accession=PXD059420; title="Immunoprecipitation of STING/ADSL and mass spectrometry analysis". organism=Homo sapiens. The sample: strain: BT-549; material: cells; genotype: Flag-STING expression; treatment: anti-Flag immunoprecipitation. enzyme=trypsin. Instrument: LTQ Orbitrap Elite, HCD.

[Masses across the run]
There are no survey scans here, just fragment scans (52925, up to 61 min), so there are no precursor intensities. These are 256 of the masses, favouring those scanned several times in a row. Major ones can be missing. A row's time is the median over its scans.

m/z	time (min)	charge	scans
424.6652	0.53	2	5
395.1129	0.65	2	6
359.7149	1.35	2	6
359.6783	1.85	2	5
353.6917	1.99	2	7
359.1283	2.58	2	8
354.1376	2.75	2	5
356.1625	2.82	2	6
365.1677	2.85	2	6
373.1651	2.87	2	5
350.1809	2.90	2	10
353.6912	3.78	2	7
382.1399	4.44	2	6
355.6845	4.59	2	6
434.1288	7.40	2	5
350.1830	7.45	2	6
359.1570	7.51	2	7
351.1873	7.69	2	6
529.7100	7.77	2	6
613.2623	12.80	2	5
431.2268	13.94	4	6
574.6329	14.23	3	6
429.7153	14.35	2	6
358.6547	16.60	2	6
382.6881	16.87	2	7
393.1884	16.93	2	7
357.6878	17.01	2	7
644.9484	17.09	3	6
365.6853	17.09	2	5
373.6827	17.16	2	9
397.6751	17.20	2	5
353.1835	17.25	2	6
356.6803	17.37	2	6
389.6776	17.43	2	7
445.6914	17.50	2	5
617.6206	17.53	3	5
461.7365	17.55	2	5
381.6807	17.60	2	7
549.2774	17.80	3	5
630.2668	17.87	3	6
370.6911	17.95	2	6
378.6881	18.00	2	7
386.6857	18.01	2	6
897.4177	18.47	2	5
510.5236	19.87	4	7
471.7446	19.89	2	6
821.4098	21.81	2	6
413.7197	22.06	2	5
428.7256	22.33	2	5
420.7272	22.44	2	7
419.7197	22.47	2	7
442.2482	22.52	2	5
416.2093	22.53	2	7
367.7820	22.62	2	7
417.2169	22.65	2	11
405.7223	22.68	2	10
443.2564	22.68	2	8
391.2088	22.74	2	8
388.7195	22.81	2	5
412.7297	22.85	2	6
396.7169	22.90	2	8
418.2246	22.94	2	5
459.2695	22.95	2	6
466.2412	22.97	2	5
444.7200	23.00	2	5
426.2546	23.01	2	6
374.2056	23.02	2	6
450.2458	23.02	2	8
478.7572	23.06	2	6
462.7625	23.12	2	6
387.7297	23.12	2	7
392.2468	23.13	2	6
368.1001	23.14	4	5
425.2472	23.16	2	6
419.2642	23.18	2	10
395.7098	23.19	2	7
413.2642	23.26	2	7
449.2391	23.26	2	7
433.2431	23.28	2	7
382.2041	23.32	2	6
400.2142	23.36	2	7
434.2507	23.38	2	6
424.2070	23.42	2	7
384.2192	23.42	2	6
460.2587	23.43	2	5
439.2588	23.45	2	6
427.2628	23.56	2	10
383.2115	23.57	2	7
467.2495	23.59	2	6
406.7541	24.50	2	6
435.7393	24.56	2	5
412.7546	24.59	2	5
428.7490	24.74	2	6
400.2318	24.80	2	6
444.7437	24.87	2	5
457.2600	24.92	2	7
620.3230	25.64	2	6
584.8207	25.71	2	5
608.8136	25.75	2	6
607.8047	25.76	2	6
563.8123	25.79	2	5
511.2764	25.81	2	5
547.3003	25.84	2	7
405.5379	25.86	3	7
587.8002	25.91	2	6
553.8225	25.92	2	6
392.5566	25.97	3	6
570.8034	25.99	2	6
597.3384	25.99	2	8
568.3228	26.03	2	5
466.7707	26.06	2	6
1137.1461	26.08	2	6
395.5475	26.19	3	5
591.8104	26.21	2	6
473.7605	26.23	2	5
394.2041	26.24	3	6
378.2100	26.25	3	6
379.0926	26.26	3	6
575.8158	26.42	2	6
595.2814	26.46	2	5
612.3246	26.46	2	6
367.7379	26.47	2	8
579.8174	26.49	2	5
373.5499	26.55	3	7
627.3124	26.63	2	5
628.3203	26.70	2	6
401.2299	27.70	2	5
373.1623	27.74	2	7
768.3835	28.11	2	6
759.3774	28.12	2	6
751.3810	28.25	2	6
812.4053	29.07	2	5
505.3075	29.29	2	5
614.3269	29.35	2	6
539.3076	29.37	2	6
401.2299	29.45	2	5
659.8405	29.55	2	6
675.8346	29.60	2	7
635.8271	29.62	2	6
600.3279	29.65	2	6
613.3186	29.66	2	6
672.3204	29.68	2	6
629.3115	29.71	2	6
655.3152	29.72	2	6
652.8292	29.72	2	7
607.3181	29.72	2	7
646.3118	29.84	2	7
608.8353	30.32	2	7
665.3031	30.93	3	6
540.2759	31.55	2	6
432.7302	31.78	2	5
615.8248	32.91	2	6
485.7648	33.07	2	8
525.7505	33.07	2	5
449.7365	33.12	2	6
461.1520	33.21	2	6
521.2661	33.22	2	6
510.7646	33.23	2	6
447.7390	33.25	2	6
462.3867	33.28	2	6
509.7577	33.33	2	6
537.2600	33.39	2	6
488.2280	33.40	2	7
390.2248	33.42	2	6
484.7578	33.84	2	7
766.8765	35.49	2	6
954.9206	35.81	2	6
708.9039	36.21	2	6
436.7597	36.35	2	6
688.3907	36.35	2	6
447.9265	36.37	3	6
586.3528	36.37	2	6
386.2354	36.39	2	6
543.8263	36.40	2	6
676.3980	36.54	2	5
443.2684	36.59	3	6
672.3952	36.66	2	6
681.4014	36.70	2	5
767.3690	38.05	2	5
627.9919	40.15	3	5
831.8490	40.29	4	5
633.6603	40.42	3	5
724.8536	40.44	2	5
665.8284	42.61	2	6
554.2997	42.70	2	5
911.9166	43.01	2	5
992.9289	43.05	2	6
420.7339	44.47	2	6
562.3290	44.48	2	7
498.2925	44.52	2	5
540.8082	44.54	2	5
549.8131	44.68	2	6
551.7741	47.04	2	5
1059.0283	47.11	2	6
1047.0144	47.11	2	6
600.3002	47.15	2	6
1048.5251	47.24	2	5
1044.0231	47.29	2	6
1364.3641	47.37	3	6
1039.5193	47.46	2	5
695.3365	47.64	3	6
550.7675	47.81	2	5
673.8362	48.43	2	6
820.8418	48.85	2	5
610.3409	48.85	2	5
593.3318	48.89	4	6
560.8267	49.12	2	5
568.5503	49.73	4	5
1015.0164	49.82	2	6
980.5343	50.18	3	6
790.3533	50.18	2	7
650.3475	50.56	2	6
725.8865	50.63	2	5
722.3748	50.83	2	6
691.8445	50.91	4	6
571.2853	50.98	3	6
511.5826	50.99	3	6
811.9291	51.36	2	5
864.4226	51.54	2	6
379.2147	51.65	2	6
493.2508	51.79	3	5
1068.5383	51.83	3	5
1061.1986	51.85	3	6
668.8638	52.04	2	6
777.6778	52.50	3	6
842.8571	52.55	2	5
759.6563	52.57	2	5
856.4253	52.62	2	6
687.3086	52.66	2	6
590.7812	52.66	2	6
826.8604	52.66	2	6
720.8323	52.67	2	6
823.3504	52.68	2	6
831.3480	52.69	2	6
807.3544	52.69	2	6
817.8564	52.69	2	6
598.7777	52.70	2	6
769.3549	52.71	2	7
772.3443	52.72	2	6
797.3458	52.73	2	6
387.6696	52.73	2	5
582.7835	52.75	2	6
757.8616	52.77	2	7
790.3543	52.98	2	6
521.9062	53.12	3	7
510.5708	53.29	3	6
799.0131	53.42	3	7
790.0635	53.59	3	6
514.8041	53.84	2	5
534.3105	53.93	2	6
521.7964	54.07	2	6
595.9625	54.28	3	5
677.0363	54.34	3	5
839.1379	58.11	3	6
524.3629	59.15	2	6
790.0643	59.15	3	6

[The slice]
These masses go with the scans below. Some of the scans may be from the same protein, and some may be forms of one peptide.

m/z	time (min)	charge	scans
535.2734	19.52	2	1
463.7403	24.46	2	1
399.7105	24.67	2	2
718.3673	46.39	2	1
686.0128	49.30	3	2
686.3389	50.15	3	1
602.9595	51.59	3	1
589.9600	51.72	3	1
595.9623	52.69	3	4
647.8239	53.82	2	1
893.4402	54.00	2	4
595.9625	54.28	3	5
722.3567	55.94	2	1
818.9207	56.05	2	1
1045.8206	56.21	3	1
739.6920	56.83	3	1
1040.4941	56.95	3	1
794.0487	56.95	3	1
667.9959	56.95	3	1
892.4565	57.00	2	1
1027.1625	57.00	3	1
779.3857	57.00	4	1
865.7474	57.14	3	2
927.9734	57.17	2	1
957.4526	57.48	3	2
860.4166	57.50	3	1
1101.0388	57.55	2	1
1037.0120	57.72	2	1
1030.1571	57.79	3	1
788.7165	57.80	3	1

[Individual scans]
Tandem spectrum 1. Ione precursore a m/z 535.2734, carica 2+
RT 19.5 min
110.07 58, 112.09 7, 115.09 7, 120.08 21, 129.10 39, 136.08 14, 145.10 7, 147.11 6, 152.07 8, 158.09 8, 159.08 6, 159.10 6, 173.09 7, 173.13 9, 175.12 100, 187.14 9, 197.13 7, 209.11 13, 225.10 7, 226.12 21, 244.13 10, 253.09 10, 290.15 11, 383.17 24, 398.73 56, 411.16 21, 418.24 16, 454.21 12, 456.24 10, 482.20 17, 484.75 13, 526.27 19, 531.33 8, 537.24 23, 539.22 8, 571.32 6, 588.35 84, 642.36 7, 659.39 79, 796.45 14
Top hit: TGDHAGIKDR [0.99]
Peak labels: 175.12 = y1; 290.15 = y2; 418.24 = y3; 531.33 = y4; 588.35 = y5; 659.39 = y6; 796.45 = y7; 398.73 = y7++; 456.24 = y8++; 484.75 = y9++; 159.08 = b2; 411.16 = b4; 482.20 = b5; 539.22 = b6; 158.09 = y1-NH3; 571.32 = y5-NH3; 642.36 = y6-NH3; 383.17 = a4; 454.21 = a5; 526.27 = precursor-H2O++; 209.11 = internal HA; 225.10 = internal DH-CO; 244.13 = internal KD; 253.09 = internal DH; 110.07 = immonium H; 112.09 = immonium R-NH3

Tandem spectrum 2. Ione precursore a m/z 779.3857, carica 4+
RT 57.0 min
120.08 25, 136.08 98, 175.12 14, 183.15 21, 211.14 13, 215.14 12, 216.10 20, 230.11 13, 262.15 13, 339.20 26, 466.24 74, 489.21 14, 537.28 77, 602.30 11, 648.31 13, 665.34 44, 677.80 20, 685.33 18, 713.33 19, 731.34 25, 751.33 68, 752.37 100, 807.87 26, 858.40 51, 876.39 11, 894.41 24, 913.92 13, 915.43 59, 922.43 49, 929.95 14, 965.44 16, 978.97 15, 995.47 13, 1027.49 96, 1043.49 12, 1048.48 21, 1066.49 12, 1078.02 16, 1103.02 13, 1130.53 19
Top hit: AGTC[Carbamidomethyl]VLEYATPLQTLFAM[Oxidation]SQYSQAGFSR selected as M+1 [0.65]; or AGTC[Carbamidomethyl]VLEYATP[Oxidation]LQTLFAMSQYSQAGFSR selected as M+1 [0.25]
The peaks do not settle the modification site.
Peak labels under the best match: 175.12 = y1; 262.15 = y2; 466.24 = y4; 537.28 = y5; 665.34 = y6; 752.37 = y7; 915.43 = y8; 1043.49 = y9; 1130.53 = y10; 230.11 = b3; 489.21 = b5; 602.30 = b6; 731.34 = b7; 894.41 = b8; 965.44 = b9; 1066.49 = b10; 648.31 = y6-NH3; 713.33 = b7-H2O; 876.39 = b8-H2O; 1048.48 = b10-H2O; 183.15 = internal PL-CO; 211.14 = internal PL; 215.14 = internal TL; 216.10 = internal SQ; 339.20 = internal PLQ; 120.08 = immonium F; 136.08 = immonium Y

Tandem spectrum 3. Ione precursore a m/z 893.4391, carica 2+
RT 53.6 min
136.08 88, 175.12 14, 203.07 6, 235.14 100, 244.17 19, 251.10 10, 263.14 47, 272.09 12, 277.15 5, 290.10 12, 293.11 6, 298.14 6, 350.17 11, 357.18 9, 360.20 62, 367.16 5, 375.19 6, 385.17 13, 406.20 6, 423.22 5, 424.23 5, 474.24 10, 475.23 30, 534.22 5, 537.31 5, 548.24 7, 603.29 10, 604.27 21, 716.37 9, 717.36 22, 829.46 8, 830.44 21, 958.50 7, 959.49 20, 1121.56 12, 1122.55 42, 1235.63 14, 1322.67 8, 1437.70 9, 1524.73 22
Top hit: VYSNSIYELLEN[Deamidated]GQR [0.99]
Peak labels: 175.12 = y1; 360.20 = y3; 475.23 = y4; 604.27 = y5; 717.36 = y6; 830.44 = y7; 959.49 = y8; 1122.55 = y9; 1235.63 = y10; 1322.67 = y11; 263.14 = b2; 350.17 = b3; 534.22 = b5-NH3; 235.14 = a2; 251.10 = internal YS; 277.15 = internal IY; 293.11 = internal YE; 406.20 = internal IYE; 136.08 = immonium Y

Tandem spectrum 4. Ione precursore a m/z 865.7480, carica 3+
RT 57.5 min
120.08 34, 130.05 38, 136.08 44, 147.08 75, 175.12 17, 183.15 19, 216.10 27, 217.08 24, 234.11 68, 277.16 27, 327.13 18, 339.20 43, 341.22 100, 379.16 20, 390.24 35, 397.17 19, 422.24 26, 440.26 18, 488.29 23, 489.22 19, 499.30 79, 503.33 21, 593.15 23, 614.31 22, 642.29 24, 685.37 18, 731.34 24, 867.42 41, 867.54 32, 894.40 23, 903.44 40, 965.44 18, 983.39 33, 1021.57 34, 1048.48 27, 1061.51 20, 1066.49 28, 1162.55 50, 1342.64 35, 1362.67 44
Top hit: AGTC[Carbamidomethyl]VLEYATPLQTLFAM[Oxidation]SQYSQ [0.70]; or AGTC[Carbamidomethyl]VLEYATP[Oxidation]LQTLFAMSQYSQ [0.20]
The peaks do not settle the modification site.
Peak labels under the best match: 147.08 = y1; 234.11 = y2; 397.17 = y3; 489.22 = b5; 731.34 = b7; 894.40 = b8; 965.44 = b9; 1066.49 = b10; 130.05 = y1-NH3; 216.10 = y2-H2O; 217.08 = y2-NH3; 379.16 = y3-H2O; 1048.48 = b10-H2O; 339.20 = internal PLQ; 120.08 = immonium F; 136.08 = immonium Y

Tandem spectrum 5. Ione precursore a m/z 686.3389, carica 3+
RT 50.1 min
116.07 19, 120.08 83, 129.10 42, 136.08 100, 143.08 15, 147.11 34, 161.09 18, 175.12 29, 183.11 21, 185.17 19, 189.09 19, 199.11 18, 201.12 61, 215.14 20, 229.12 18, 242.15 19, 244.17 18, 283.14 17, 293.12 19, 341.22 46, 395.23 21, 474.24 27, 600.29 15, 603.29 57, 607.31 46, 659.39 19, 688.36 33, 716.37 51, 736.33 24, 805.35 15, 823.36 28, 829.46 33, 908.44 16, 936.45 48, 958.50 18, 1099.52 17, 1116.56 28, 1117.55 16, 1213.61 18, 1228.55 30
Top hit: DRVYSN[Deamidated]SIYELLENGQR [0.95]
Peak labels: 175.12 = y1; 474.24 = y4; 603.29 = y5; 716.37 = y6; 829.46 = y7; 958.50 = y8; 736.33 = b6; 823.36 = b7; 936.45 = b8; 1099.52 = b9; 1228.55 = b10; 805.35 = b7-H2O; 183.11 = internal SI-H2O; 201.12 = internal SI; 293.12 = internal YE; 136.08 = immonium Y

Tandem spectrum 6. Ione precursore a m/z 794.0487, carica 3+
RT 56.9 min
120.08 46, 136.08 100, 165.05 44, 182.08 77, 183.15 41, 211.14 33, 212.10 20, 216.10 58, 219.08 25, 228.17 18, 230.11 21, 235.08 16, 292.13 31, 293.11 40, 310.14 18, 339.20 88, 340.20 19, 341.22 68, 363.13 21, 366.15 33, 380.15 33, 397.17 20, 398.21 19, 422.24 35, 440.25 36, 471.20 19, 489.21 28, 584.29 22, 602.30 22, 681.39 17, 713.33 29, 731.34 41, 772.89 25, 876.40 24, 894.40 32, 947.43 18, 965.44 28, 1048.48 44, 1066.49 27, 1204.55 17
Top hit: AGTC[Carbamidomethyl]VLEYATP[Oxidation]LQTLFAMSQY [0.55]; or AGTC[Carbamidomethyl]VLEYATPLQTLFAM[Oxidation]SQY [0.45]
The peaks do not settle the modification site.
Peak labels under the best match: 182.08 = y1; 310.14 = y2; 397.17 = y3; 230.11 = b3; 489.21 = b5; 602.30 = b6; 731.34 = b7; 894.40 = b8; 965.44 = b9; 1066.49 = b10; 292.13 = y2-H2O; 293.11 = y2-NH3; 380.15 = y3-NH3; 212.10 = b3-H2O; 471.20 = b5-H2O; 584.29 = b6-H2O; 713.33 = b7-H2O; 876.40 = b8-H2O; 947.43 = b9-H2O; 1048.48 = b10-H2O; 216.10 = internal SQ; 219.08 = internal MS; 120.08 = immonium F; 136.08 = immonium Y

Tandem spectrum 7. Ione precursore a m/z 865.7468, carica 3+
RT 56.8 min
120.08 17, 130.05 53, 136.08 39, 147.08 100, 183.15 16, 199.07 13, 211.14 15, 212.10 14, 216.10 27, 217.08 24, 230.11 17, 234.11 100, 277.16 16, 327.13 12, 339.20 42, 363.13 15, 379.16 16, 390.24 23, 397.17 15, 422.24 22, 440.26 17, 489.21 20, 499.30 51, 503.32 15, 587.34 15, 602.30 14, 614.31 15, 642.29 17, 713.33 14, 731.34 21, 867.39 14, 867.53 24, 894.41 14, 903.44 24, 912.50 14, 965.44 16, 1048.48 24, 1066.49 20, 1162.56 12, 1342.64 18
Top hit: AGTC[Carbamidomethyl]VLEYATPLQTLFAM[Oxidation]SQYSQ [0.70]; or AGTC[Carbamidomethyl]VLEYATP[Oxidation]LQTLFAMSQYSQ [0.20]
The peaks do not settle the modification site.
Peak labels under the best match: 147.08 = y1; 234.11 = y2; 397.17 = y3; 230.11 = b3; 489.21 = b5; 602.30 = b6; 731.34 = b7; 894.41 = b8; 965.44 = b9; 1066.49 = b10; 130.05 = y1-NH3; 216.10 = y2-H2O; 217.08 = y2-NH3; 379.16 = y3-H2O; 212.10 = b3-H2O; 713.33 = b7-H2O; 1048.48 = b10-H2O; 183.15 = internal PL-CO; 211.14 = internal PL; 339.20 = internal PLQ; 363.13 = internal M[Oxidation]SQ; 120.08 = immonium F; 136.08 = immonium Y

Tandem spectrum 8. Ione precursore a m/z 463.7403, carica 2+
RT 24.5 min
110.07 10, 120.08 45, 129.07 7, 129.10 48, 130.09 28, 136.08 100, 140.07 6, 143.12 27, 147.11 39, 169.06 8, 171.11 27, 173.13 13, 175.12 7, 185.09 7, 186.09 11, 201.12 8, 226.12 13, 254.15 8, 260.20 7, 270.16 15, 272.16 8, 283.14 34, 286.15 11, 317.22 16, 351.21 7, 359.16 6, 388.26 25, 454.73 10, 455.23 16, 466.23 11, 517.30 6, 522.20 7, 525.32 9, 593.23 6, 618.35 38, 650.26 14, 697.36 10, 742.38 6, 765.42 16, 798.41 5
Top hit: QTGDHAGIK [0.99]
Peak labels: 147.11 = y1; 260.20 = y2; 317.22 = y3; 388.26 = y4; 525.32 = y5; 697.36 = y7; 798.41 = y8; 129.10 = y1-H2O; 130.09 = y1-NH3; 522.20 = b5-NH3; 593.23 = b6-NH3; 650.26 = b7-NH3; 454.73 = precursor-H2O++; 455.23 = precursor-NH3++; 110.07 = immonium H

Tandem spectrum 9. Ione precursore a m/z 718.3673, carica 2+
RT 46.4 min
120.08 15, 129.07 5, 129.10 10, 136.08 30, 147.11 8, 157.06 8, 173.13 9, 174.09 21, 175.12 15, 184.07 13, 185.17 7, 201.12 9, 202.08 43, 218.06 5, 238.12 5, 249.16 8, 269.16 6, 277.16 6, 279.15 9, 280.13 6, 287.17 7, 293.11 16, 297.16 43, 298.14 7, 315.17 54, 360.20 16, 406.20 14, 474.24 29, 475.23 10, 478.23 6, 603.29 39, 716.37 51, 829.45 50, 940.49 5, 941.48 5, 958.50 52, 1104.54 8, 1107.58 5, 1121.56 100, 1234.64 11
Relative to scan 5, the neutral mass is about 621.27 Da lighter. The peaks in common include scan 5's y1, y4, y5, y6, y7 and y8. Moved by the same mass: scan 5's b7 to 202.08 (b2 here), b8 to 315.17 (b3 here), b9 to 478.23 (b4 here).
Top hit: NSIYELLENGQR [0.99]
Peak labels: 175.12 = y1; 360.20 = y3; 474.24 = y4; 603.29 = y5; 716.37 = y6; 829.45 = y7; 958.50 = y8; 1121.56 = y9; 1234.64 = y10; 202.08 = b2; 315.17 = b3; 478.23 = b4; 940.49 = y8-H2O; 1104.54 = y9-NH3; 184.07 = b2-H2O; 297.16 = b3-H2O; 298.14 = b3-NH3; 174.09 = a2; 287.17 = a3; 173.13 = internal SI-CO; 201.12 = internal SI; 249.16 = internal IY-CO; 277.16 = internal IY; 293.11 = internal YE; 406.20 = internal IYE; 136.08 = immonium Y

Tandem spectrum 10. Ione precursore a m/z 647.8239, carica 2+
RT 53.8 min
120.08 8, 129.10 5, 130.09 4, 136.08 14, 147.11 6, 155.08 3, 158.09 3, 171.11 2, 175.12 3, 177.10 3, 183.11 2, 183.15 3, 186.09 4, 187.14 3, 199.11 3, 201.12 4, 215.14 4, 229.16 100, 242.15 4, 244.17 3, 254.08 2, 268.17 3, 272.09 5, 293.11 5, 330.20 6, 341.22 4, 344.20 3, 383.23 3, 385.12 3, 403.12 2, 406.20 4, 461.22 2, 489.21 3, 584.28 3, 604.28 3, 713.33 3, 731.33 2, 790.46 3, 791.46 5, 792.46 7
Top hit: AGTC[Carbamidomethyl]VLEYATPL [0.70]
Peak labels: 229.16 = y2; 330.20 = y3; 489.21 = b5; 731.33 = b7; 383.23 = y4-H2O; 584.28 = b6-H2O; 713.33 = b7-H2O; 461.22 = a5; 171.11 = internal TP-CO; 199.11 = internal TP; 293.11 = internal EY; 406.20 = internal LEY; 136.08 = immonium Y

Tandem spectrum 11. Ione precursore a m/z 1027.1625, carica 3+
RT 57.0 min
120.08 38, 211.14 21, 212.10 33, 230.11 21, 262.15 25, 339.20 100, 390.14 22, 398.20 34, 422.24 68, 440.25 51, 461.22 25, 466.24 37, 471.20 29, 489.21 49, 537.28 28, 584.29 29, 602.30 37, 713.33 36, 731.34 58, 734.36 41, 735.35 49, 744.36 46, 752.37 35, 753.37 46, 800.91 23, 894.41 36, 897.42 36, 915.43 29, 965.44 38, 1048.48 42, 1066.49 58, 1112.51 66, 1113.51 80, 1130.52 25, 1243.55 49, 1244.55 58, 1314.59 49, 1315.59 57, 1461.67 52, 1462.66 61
Top hit: unidentified

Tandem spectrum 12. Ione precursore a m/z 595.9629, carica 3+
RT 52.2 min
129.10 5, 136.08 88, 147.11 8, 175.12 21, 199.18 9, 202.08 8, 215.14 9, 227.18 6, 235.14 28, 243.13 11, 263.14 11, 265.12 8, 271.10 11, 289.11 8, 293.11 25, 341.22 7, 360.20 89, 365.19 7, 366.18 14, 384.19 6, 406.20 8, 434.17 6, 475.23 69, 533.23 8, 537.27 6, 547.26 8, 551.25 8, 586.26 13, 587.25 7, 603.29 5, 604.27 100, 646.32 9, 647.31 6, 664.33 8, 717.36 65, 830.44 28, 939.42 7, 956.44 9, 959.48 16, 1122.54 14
Same neutral mass as scan 3, in a different charge state. Shared peaks include that scan's y1, y3, y4, y5, y6, y7, y8 and y9.
Top hit: VYSNSIYELLEN[Deamidated]GQR [0.99]
Peak labels: 175.12 = y1; 360.20 = y3; 475.23 = y4; 604.27 = y5; 717.36 = y6; 830.44 = y7; 959.48 = y8; 1122.54 = y9; 263.14 = b2; 551.25 = b5; 664.33 = b6; 956.44 = b8; 586.26 = y5-H2O; 533.23 = b5-H2O; 646.32 = b6-H2O; 939.42 = b8-NH3; 235.14 = a2; 199.18 = internal LL-CO; 202.08 = internal SN; 215.14 = internal EL-CO; 227.18 = internal LL; 243.13 = internal EL; 265.12 = internal YE-CO; 271.10 = internal SNS-H2O; 289.11 = internal SNS; 293.11 = internal YE; 406.20 = internal IYE; 136.08 = immonium Y

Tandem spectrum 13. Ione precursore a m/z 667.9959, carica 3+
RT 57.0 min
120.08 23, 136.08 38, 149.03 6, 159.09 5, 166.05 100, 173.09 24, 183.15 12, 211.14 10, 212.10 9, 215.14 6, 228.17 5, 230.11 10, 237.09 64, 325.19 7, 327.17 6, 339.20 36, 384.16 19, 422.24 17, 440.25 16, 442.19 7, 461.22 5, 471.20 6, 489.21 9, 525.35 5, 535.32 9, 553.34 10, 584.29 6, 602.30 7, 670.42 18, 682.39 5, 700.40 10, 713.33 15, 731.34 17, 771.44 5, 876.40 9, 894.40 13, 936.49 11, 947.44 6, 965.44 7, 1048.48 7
Top hit: AGTC[Carbamidomethyl]VLEYATPLQTLFAM[Oxidation] [0.99]
Peak labels: 166.05 = y1; 237.09 = y2; 384.16 = y3; 936.49 = y8; 230.11 = b3; 489.21 = b5; 602.30 = b6; 731.34 = b7; 894.40 = b8; 965.44 = b9; 173.09 = y2-CH4SO; 212.10 = b3-H2O; 471.20 = b5-H2O; 584.29 = b6-H2O; 713.33 = b7-H2O; 876.40 = b8-H2O; 947.44 = b9-H2O; 1048.48 = b10-H2O; 461.22 = a5; 183.15 = internal PL-CO; 211.14 = internal PL; 215.14 = internal TL; 339.20 = internal PLQ; 440.25 = internal TPLQ; 553.34 = internal PLQTL; 700.40 = internal PLQTLF; 120.08 = immonium F; 136.08 = immonium Y

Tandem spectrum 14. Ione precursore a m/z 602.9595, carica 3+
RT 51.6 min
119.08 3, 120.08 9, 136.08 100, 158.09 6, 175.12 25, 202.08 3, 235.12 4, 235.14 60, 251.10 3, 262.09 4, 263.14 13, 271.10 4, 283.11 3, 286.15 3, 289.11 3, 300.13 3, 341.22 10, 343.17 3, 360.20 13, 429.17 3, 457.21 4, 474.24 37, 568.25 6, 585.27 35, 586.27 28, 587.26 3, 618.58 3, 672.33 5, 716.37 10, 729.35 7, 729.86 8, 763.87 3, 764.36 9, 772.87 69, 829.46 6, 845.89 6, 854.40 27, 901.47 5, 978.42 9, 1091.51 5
Against scan 12, this peptide measures about 20.99 Da heavier. The peaks in common include that scan's b2, y1 and y3.
Top hit: VYSNSIYELLENGQR with a sodium ion in place of a proton (+21.982 Da) (unlocalised) [0.90]
Peak labels: 175.12 = y1; 360.20 = y3; 474.24 = y4; 716.37 = y6; 829.46 = y7; 672.33 = y11++; 729.35 = y12++; 772.87 = y13++; 854.40 = y14++; 263.14 = b2; 978.42 = b8; 1091.51 = b9; 158.09 = y1-NH3; 286.15 = y2-NH3; 343.17 = y3-NH3; 457.21 = y4-NH3; 585.27 = y5-H2O; 586.27 = y5-NH3; 763.87 = y13-H2O++; 764.36 = y13-NH3++; 845.89 = y14-NH3++; 235.14 = a2; 202.08 = internal SN; 251.10 = internal YS; 271.10 = internal SNS-H2O; 289.11 = internal SNS; 300.13 = internal NGQ; 429.17 = internal ENGQ; 136.08 = immonium Y; 729.86 = y12++ 13C

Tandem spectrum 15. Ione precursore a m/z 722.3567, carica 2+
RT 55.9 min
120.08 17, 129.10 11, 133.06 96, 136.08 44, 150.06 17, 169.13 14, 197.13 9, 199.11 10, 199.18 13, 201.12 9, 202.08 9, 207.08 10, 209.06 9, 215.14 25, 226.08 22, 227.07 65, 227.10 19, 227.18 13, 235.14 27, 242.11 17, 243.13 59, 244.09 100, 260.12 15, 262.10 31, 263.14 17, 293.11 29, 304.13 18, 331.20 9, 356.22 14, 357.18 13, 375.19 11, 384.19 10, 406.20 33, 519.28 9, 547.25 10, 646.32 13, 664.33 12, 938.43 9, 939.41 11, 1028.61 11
Against scan 3, the neutral mass is about 342.16 Da lighter. Shared peaks include scan 3's b2. Moved by the same mass: scan 3's y4 to 133.06 (y1 here), y5 to 262.10 (y2 here), y6 to 375.19 (y3 here).
Top hit: VYSNSIYELLEN [0.90]
Peak labels: 133.06 = y1; 262.10 = y2; 375.19 = y3; 263.14 = b2; 664.33 = b6; 244.09 = y2-H2O; 357.18 = y3-H2O; 646.32 = b6-H2O; 938.43 = b8-H2O; 939.41 = b8-NH3; 235.14 = a2; 199.18 = internal LL-CO; 201.12 = internal SI; 202.08 = internal SN; 215.14 = internal EL-CO; 227.18 = internal LL; 243.13 = internal EL; 293.11 = internal YE; 356.22 = internal ELL; 406.20 = internal IYE; 519.28 = internal IYEL; 136.08 = immonium Y

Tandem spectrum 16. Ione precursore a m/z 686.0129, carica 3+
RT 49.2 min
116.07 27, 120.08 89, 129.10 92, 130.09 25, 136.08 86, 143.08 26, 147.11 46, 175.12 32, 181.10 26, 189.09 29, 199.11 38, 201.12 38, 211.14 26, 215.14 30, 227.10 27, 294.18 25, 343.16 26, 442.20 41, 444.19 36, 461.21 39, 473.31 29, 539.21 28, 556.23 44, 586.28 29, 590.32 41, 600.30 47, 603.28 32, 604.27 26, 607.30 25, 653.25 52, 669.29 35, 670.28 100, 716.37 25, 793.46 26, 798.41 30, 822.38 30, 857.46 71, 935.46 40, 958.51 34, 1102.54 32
Relative to scan 5, this peptide measures about 0.98 Da lighter. The peaks in common include scan 5's y1, y5, y6 and y8. Moved by the same mass: that scan's b7 to 822.38, b8 to 935.46.
Top hit: DRVYSNSIYELLENGQR [0.90]
Peak labels: 175.12 = y1; 603.28 = y5; 716.37 = y6; 958.51 = y8; 822.38 = b7; 935.46 = b8; 604.27 = b5-NH3; 136.08 = immonium Y

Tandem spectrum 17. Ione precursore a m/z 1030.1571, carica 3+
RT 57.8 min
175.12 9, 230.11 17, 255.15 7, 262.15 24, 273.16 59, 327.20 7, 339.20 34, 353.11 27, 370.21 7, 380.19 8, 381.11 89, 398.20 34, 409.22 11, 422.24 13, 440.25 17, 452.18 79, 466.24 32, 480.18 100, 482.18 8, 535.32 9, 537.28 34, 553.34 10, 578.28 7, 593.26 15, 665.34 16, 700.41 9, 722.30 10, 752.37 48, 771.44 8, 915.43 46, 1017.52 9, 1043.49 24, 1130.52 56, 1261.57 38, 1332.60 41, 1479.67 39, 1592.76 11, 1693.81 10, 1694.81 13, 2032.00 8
Top hit: AGTC[Trioxidation]VLEYATPLQTLFAMSQYSQAGFSR [0.90]
Peak labels: 175.12 = y1; 262.15 = y2; 409.22 = y3; 466.24 = y4; 537.28 = y5; 665.34 = y6; 752.37 = y7; 915.43 = y8; 1043.49 = y9; 1130.52 = y10; 1261.57 = y11; 1332.60 = y12; 1479.67 = y13; 1592.76 = y14; 1693.81 = y15; 2032.00 = y18; 230.11 = b3; 381.11 = b4; 480.18 = b5; 593.26 = b6; 722.30 = b7; 353.11 = a4; 452.18 = a5; 339.20 = internal PLQ; 440.25 = internal TPLQ; 553.34 = internal PLQTL; 700.41 = internal PLQTLF; 1694.81 = y15 13C

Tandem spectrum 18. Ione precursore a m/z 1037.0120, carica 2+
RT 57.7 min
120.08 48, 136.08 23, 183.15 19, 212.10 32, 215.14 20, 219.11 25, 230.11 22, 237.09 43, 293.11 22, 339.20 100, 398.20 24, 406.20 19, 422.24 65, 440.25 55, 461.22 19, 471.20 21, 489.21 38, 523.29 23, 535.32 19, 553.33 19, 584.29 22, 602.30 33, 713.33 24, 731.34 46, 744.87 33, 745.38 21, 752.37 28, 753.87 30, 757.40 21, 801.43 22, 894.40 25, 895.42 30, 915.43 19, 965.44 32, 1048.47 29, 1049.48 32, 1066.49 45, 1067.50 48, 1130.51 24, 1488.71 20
Against scan 13, the neutral mass is about 71.04 Da heavier. Shared peaks include scan 13's b3, b5, b6, b7, b8 and b9. Shifted by that mass: scan 13's y1 to 237.09 (y2 here).
Top hit: AGTC[Carbamidomethyl]VLEYATPLQTLFAMS [0.90]
Peak labels: 237.09 = y2; 230.11 = b3; 489.21 = b5; 602.30 = b6; 731.34 = b7; 894.40 = b8; 965.44 = b9; 1066.49 = b10; 212.10 = b3-H2O; 471.20 = b5-H2O; 584.29 = b6-H2O; 713.33 = b7-H2O; 1048.47 = b10-H2O; 1488.71 = b14-NH3; 461.22 = a5; 215.14 = internal TL; 219.11 = internal FA; 293.11 = internal EY; 339.20 = internal PLQ; 406.20 = internal LEY; 440.25 = internal TPLQ; 553.33 = internal PLQTL; 120.08 = immonium F; 136.08 = immonium Y; 1049.48 = b10-H2O 13C; 1067.50 = b10 13C

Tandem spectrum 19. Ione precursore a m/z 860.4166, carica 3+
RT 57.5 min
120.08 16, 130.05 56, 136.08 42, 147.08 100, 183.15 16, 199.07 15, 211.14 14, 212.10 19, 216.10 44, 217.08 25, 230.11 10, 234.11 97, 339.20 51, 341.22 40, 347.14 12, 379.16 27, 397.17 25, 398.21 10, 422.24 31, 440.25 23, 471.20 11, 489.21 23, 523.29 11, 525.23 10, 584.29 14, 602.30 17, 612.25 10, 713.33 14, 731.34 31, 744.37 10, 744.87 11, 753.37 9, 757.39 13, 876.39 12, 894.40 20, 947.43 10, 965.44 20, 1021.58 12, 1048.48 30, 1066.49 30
Compared with scan 18, this peptide measures about 506.22 Da heavier. The peaks in common include scan 18's b3, b5, b6, b7, b8, b9 and b10.
Top hit: AGTC[Carbamidomethyl]VLEYATPLQTLFAMSQYSQ [0.99]
Peak labels: 147.08 = y1; 234.11 = y2; 397.17 = y3; 525.23 = y4; 230.11 = b3; 489.21 = b5; 602.30 = b6; 731.34 = b7; 894.40 = b8; 965.44 = b9; 1066.49 = b10; 130.05 = y1-NH3; 216.10 = y2-H2O; 217.08 = y2-NH3; 379.16 = y3-H2O; 212.10 = b3-H2O; 471.20 = b5-H2O; 584.29 = b6-H2O; 713.33 = b7-H2O; 876.39 = b8-H2O; 947.43 = b9-H2O; 1048.48 = b10-H2O; 183.15 = internal PL-CO; 211.14 = internal PL; 339.20 = internal PLQ; 347.14 = internal MSQ; 440.25 = internal TPLQ; 120.08 = immonium F; 136.08 = immonium Y

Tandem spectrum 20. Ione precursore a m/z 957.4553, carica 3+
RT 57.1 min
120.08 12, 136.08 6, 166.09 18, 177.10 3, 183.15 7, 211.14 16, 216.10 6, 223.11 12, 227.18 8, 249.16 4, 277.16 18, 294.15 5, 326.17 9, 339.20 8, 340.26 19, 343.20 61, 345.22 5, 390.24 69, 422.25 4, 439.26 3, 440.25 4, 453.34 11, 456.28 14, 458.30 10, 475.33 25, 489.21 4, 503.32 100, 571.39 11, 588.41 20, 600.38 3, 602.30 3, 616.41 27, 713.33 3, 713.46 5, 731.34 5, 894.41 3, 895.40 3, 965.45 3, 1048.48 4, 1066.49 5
Relative to scan 13, this peptide measures about 868.38 Da heavier. The peaks in common include scan 13's b5, b6, b7, b8 and b9.
Top hit: AGTC[Carbamidomethyl]VLEYATPLQTLFAM[Oxidation]SQYSQAGF [0.70]; or AGTC[Carbamidomethyl]VLEYATP[Oxidation]LQTLFAMSQYSQAGF [0.15]
The peaks do not settle the modification site.
Peak labels under the best match: 166.09 = y1; 223.11 = y2; 294.15 = y3; 489.21 = b5; 602.30 = b6; 731.34 = b7; 894.41 = b8; 965.45 = b9; 1066.49 = b10; 713.33 = b7-H2O; 1048.48 = b10-H2O; 120.08 = immonium F; 136.08 = immonium Y

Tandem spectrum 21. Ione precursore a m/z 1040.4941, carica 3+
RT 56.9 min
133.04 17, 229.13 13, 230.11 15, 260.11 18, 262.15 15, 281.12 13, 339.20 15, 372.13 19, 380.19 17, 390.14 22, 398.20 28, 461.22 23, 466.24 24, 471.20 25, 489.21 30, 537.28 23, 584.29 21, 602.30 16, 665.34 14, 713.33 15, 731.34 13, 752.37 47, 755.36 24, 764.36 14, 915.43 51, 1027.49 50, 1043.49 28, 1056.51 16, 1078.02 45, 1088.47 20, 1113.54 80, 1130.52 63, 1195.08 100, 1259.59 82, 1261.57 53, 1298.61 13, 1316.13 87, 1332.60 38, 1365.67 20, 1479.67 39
Top hit: unidentified

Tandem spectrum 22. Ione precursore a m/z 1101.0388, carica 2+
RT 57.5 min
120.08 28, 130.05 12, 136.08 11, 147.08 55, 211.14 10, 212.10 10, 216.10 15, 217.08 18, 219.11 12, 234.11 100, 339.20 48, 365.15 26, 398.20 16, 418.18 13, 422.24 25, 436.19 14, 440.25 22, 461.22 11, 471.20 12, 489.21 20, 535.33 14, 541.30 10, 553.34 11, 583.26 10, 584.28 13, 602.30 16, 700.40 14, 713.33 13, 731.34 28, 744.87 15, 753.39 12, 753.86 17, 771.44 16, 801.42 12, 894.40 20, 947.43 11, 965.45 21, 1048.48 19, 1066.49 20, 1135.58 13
Against scan 18, this peptide measures about 128.05 Da heavier. The peaks in common include that scan's b5, b6, b7, b8, b9 and b10. Moved by the same mass: scan 18's y2 to 365.15 (y3 here).
Top hit: AGTC[Carbamidomethyl]VLEYATPLQTLFAMSQ [0.99]
Peak labels: 147.08 = y1; 234.11 = y2; 365.15 = y3; 436.19 = y4; 583.26 = y5; 1135.58 = y10; 489.21 = b5; 602.30 = b6; 731.34 = b7; 894.40 = b8; 965.45 = b9; 1066.49 = b10; 130.05 = y1-NH3; 216.10 = y2-H2O; 217.08 = y2-NH3; 418.18 = y4-H2O; 212.10 = b3-H2O; 471.20 = b5-H2O; 584.28 = b6-H2O; 713.33 = b7-H2O; 947.43 = b9-H2O; 1048.48 = b10-H2O; 461.22 = a5; 211.14 = internal PL; 219.11 = internal FA; 339.20 = internal PLQ; 440.25 = internal TPLQ; 553.34 = internal PLQTL; 700.40 = internal PLQTLF; 120.08 = immonium F; 136.08 = immonium Y

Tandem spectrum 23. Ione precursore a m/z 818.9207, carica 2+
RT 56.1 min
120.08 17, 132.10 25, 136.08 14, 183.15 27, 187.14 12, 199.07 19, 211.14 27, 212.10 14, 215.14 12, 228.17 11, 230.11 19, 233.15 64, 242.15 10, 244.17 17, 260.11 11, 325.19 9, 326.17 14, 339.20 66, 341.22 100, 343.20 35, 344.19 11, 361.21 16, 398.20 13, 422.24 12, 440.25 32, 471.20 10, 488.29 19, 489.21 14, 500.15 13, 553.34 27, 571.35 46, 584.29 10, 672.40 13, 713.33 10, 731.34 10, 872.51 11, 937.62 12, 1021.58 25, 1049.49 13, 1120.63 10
Compared with scan 18, the neutral mass is about 436.18 Da lighter. The peaks in common include that scan's b3, b5 and b7.
Top hit: AGTC[Carbamidomethyl]VLEYATPLQTL [0.99]
Peak labels: 132.10 = y1; 233.15 = y2; 361.21 = y3; 571.35 = y5; 672.40 = y6; 230.11 = b3; 489.21 = b5; 731.34 = b7; 215.14 = y2-H2O; 343.20 = y3-H2O; 553.34 = y5-H2O; 212.10 = b3-H2O; 471.20 = b5-H2O; 584.29 = b6-H2O; 713.33 = b7-H2O; 339.20 = internal PLQ; 440.25 = internal TPLQ; 136.08 = immonium Y

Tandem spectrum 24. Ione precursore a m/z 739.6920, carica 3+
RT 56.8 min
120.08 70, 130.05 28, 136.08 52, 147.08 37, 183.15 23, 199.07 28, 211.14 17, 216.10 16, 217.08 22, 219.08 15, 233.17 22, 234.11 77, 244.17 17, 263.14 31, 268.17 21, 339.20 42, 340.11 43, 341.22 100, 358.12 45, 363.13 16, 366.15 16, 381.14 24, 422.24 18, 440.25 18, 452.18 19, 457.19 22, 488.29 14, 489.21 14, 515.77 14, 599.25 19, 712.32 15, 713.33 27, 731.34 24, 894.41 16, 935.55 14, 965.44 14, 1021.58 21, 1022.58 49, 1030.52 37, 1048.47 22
Relative to scan 22, this peptide measures about 15.99 Da heavier. Shared peaks include that scan's b5, b7, b8, b9, y1 and y2. Moved by the same mass: that scan's y3 to 381.14, y4 to 452.18, y5 to 599.25.
Top hit: AGTC[Carbamidomethyl]VLEYATPLQTLFAM[Oxidation]SQ [0.90]
Peak labels: 147.08 = y1; 234.11 = y2; 381.14 = y3; 452.18 = y4; 599.25 = y5; 489.21 = b5; 731.34 = b7; 894.41 = b8; 965.44 = b9; 130.05 = y1-NH3; 216.10 = y2-H2O; 217.08 = y2-NH3; 363.13 = y3-H2O; 713.33 = b7-H2O; 1048.47 = b10-H2O; 183.15 = internal PL-CO; 211.14 = internal PL; 219.08 = internal AM[Oxidation]; 339.20 = internal PLQ; 366.15 = internal FAM[Oxidation]; 440.25 = internal TPLQ; 120.08 = immonium F; 136.08 = immonium Y

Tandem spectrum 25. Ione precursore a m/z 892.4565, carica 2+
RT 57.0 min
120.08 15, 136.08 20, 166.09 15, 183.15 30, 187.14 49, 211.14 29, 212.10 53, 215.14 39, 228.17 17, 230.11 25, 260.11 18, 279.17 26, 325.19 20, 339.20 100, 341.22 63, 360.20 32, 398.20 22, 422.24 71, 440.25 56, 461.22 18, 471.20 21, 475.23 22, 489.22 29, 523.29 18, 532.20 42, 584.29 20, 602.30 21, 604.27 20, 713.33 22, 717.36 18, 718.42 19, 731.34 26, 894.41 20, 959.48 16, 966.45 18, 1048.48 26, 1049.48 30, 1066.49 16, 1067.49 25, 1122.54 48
Against scan 23, the neutral mass is about 147.07 Da heavier. Shared peaks include that scan's b3, b5 and b7. Shifted by that mass: scan 23's y1 to 279.17 (y2 here), y5 to 718.42 (y6 here).
Top hit: AGTC[Carbamidomethyl]VLEYATPLQTLF [0.99]
Peak labels: 166.09 = y1; 279.17 = y2; 718.42 = y6; 230.11 = b3; 489.22 = b5; 602.30 = b6; 731.34 = b7; 894.41 = b8; 1066.49 = b10; 212.10 = b3-H2O; 471.20 = b5-H2O; 584.29 = b6-H2O; 713.33 = b7-H2O; 1048.48 = b10-H2O; 461.22 = a5; 339.20 = internal PLQ; 440.25 = internal TPLQ; 120.08 = immonium F; 136.08 = immonium Y; 1049.48 = b10-H2O 13C

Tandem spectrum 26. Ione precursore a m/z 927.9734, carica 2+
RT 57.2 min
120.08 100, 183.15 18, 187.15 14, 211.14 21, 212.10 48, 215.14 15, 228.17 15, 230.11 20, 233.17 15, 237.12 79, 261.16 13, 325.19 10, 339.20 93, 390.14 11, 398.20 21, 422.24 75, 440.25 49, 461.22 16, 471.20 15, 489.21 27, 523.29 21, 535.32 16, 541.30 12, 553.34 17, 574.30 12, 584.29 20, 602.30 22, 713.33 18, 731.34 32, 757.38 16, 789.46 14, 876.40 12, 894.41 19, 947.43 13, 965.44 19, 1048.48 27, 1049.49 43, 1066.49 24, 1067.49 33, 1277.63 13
Compared with scan 25, the neutral mass is about 71.03 Da heavier. Shared peaks include scan 25's b3, b5, b6, b7, b8 and b10. Shifted by that mass: scan 25's y1 to 237.12 (y2 here), y6 to 789.46 (y7 here).
Top hit: AGTC[Carbamidomethyl]VLEYATPLQTLFA [0.99]
Peak labels: 237.12 = y2; 789.46 = y7; 230.11 = b3; 390.14 = b4; 489.21 = b5; 602.30 = b6; 731.34 = b7; 894.41 = b8; 965.44 = b9; 1066.49 = b10; 212.10 = b3-H2O; 471.20 = b5-H2O; 584.29 = b6-H2O; 713.33 = b7-H2O; 947.43 = b9-H2O; 1048.48 = b10-H2O; 461.22 = a5; 574.30 = a6; 183.15 = internal PL-CO; 187.15 = internal TL-CO; 211.14 = internal PL; 215.14 = internal TL; 233.17 = internal LF-CO; 261.16 = internal LF; 339.20 = internal PLQ; 440.25 = internal TPLQ; 553.34 = internal PLQTL; 120.08 = immonium F

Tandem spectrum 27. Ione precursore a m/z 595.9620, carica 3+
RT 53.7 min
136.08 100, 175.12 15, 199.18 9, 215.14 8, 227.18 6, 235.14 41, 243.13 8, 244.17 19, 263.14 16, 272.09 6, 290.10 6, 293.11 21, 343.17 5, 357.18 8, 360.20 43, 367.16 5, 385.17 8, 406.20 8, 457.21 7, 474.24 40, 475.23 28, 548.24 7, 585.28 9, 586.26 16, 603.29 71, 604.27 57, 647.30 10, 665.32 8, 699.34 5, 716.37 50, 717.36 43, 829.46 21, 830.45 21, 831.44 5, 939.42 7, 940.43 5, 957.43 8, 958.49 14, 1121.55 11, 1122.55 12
The same neutral mass as scan 3, in a different charge state and at about the same time. A modification may sit on another residue here, which would move the fragments between the two sites. The peaks in common include scan 3's b2, y1 and y3.
Top hit: VYSN[Deamidated]SIYELLENGQR [0.95]
Peak labels: 175.12 = y1; 360.20 = y3; 474.24 = y4; 603.29 = y5; 716.37 = y6; 829.46 = y7; 958.49 = y8; 1121.55 = y9; 263.14 = b2; 665.32 = b6; 957.43 = b8; 343.17 = y3-NH3; 457.21 = y4-NH3; 585.28 = y5-H2O; 586.26 = y5-NH3; 699.34 = y6-NH3; 647.30 = b6-H2O; 939.42 = b8-H2O; 235.14 = a2; 199.18 = internal LL-CO; 215.14 = internal EL-CO; 227.18 = internal LL; 243.13 = internal EL; 272.09 = internal SN[Deamidated]S-H2O; 290.10 = internal SN[Deamidated]S; 293.11 = internal YE; 357.18 = internal LEN; 406.20 = internal IYE; 136.08 = immonium Y; 1122.55 = y9 13C

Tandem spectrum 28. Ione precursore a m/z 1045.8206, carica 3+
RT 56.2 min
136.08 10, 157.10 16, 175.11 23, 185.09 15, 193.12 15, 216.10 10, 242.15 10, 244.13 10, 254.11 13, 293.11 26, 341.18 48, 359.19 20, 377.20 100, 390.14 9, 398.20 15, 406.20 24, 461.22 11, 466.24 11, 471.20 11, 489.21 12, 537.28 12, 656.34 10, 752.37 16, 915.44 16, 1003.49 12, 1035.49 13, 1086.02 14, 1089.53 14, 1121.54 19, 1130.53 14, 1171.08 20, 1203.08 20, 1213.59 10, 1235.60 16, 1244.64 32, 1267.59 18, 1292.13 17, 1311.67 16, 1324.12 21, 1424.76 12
Top hit: unknown

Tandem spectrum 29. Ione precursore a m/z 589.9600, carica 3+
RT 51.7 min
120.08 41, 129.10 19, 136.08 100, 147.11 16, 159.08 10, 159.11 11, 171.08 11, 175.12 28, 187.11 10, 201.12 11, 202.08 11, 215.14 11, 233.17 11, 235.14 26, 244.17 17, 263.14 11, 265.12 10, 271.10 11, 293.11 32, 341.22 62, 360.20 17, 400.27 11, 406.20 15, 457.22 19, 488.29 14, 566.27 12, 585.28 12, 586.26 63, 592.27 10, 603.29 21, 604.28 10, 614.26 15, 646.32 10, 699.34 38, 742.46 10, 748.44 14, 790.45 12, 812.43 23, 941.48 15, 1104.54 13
Relative to scan 3, the neutral mass is about 18.01 Da lighter. Recurring here: scan 3's b2, y1 and y3. Shifted by that mass: scan 3's y4 to 457.22, y5 to 586.26, y6 to 699.34, y7 to 812.43, y8 to 941.48.
Top hit: VYSNSIYELLEN[Ammonia-loss]GQR [0.70]
Peak labels: 175.12 = y1; 360.20 = y3; 457.22 = y4; 586.26 = y5; 699.34 = y6; 812.43 = y7; 941.48 = y8; 1104.54 = y9; 263.14 = b2; 646.32 = b6-H2O; 235.14 = a2; 201.12 = internal SI; 202.08 = internal SN; 265.12 = internal YE-CO; 293.11 = internal YE; 406.20 = internal IYE; 136.08 = immonium Y

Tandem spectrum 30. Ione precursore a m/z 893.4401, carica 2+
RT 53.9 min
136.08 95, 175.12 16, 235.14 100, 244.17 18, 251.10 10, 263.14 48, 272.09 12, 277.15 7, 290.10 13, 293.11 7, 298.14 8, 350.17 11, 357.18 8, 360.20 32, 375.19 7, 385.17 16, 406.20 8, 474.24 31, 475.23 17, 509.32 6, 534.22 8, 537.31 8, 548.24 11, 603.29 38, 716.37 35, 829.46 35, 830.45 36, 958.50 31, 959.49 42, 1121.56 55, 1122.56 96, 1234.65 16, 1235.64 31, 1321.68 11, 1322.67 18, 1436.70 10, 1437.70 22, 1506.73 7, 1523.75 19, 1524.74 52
The same neutral mass as scan 12, at another charge, but 2 min later. A modification may sit on another residue here, which would move the fragments between the two sites. Shared peaks include scan 12's b2, y1 and y3.
Top hit: VYSN[Deamidated]SIYELLENGQR [0.95]
Peak labels: 175.12 = y1; 360.20 = y3; 474.24 = y4; 603.29 = y5; 716.37 = y6; 829.46 = y7; 958.50 = y8; 1121.56 = y9; 1234.65 = y10; 1321.68 = y11; 1436.70 = y12; 1523.75 = y13; 263.14 = b2; 350.17 = b3; 534.22 = b5-H2O; 235.14 = a2; 251.10 = internal YS; 272.09 = internal SN[Deamidated]S-H2O; 277.15 = internal IY; 290.10 = internal SN[Deamidated]S; 293.11 = internal YE; 357.18 = internal LEN; 406.20 = internal IYE; 136.08 = immonium Y; 830.45 = y7 13C

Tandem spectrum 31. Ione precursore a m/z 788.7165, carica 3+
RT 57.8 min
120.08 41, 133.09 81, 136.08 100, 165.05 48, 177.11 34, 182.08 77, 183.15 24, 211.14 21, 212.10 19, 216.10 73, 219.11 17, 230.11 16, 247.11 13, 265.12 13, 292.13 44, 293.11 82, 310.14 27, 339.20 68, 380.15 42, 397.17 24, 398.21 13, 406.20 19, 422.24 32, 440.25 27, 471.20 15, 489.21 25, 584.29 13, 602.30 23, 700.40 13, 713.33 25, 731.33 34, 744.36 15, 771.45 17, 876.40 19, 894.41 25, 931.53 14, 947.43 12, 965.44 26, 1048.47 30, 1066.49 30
Relative to scan 22, this peptide measures about 163.06 Da heavier. Recurring here: scan 22's b5, b6, b8, b9 and b10. Shifted by that mass: scan 22's y1 to 310.14 (y2 here), y2 to 397.17 (y3 here).
Top hit: AGTC[Carbamidomethyl]VLEYATPLQTLFAMSQY [0.99]
Peak labels: 182.08 = y1; 310.14 = y2; 397.17 = y3; 230.11 = b3; 489.21 = b5; 602.30 = b6; 894.41 = b8; 965.44 = b9; 1066.49 = b10; 292.13 = y2-H2O; 293.11 = y2-NH3; 380.15 = y3-NH3; 212.10 = b3-H2O; 471.20 = b5-H2O; 584.29 = b6-H2O; 713.33 = b7-H2O; 876.40 = b8-H2O; 947.43 = b9-H2O; 1048.47 = b10-H2O; 183.15 = internal PL-CO; 211.14 = internal PL; 216.10 = internal SQ; 219.11 = internal FA; 339.20 = internal PLQ; 406.20 = internal LEY; 440.25 = internal TPLQ; 700.40 = internal PLQTLF; 120.08 = immonium F; 136.08 = immonium Y

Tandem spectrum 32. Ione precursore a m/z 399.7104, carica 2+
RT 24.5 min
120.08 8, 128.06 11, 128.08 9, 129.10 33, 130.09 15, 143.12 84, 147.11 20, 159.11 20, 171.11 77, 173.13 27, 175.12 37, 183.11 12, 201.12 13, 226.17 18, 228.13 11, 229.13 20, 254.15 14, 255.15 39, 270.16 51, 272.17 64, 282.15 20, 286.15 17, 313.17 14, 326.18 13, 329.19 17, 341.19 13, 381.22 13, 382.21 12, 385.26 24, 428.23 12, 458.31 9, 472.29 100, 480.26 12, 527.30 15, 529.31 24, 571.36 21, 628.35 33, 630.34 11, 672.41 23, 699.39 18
Top hit: no peptide assigned

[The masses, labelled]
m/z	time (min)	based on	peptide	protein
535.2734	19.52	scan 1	TGDHAGIKDR	STING1
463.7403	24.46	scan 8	QTGDHAGIK	STING1
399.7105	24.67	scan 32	unlabelled	-
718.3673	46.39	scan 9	NSIYELLENGQR	STING1
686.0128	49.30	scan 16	DRVYSNSIYELLENGQR	STING1
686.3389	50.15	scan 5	DRVYSN[Deamidated]SIYELLENGQR	STING1
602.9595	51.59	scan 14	VYSNSIYELLENGQR with a sodium ion in place of a proton (+21.982 Da) (unlocalised)	STING1
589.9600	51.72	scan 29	VYSNSIYELLEN[Ammonia-loss]GQR (uncertain)	STING1, if the peptide is right
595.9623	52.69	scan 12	VYSNSIYELLEN[Deamidated]GQR	STING1
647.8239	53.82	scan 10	AGTC[Carbamidomethyl]VLEYATPL (uncertain)	STING1, if the peptide is right
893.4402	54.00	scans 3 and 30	VYSNSIYELLEN[Deamidated]GQR	STING1
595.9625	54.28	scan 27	VYSN[Deamidated]SIYELLENGQR	STING1
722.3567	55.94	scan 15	VYSNSIYELLEN	STING1
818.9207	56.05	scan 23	AGTC[Carbamidomethyl]VLEYATPLQTL	STING1
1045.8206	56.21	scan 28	unlabelled	-
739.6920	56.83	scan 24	AGTC[Carbamidomethyl]VLEYATPLQTLFAM[Oxidation]SQ	STING1
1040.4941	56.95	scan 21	unlabelled	-
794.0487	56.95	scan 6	AGTC[Carbamidomethyl]VLEYATP[Oxidation]LQTLFAMSQY (site uncertain)	STING1
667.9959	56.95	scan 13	AGTC[Carbamidomethyl]VLEYATPLQTLFAM[Oxidation]	STING1
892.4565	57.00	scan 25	AGTC[Carbamidomethyl]VLEYATPLQTLF	STING1
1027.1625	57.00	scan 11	unlabelled	-
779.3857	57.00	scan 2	AGTC[Carbamidomethyl]VLEYATPLQTLFAM[Oxidation]SQYSQAGFSR selected as M+1 (site uncertain)	STING1
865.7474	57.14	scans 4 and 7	AGTC[Carbamidomethyl]VLEYATPLQTLFAM[Oxidation]SQYSQ (site uncertain)	STING1
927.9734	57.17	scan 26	AGTC[Carbamidomethyl]VLEYATPLQTLFA	STING1
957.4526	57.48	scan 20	AGTC[Carbamidomethyl]VLEYATPLQTLFAM[Oxidation]SQYSQAGF (site uncertain)	STING1
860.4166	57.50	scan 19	AGTC[Carbamidomethyl]VLEYATPLQTLFAMSQYSQ	STING1
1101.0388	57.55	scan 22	AGTC[Carbamidomethyl]VLEYATPLQTLFAMSQ	STING1
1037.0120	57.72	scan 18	AGTC[Carbamidomethyl]VLEYATPLQTLFAMS	STING1
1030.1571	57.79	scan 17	AGTC[Trioxidation]VLEYATPLQTLFAMSQYSQAGFSR	STING1
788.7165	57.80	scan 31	AGTC[Carbamidomethyl]VLEYATPLQTLFAMSQY	STING1

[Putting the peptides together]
- Scans 1, 2, 3, 4, 5, 6, 7, 8, 9, 12, 13, 14, 15, 16, 17, 18, 19, 20, 22, 23, 24, 25, 26, 27, 30 and 31: 16 peptides of Stimulator of interferon genes protein (STING1, Q86WV6). These scans cover residues 228-281 of its 379 residues. Scans 10 and 29 may belong here too.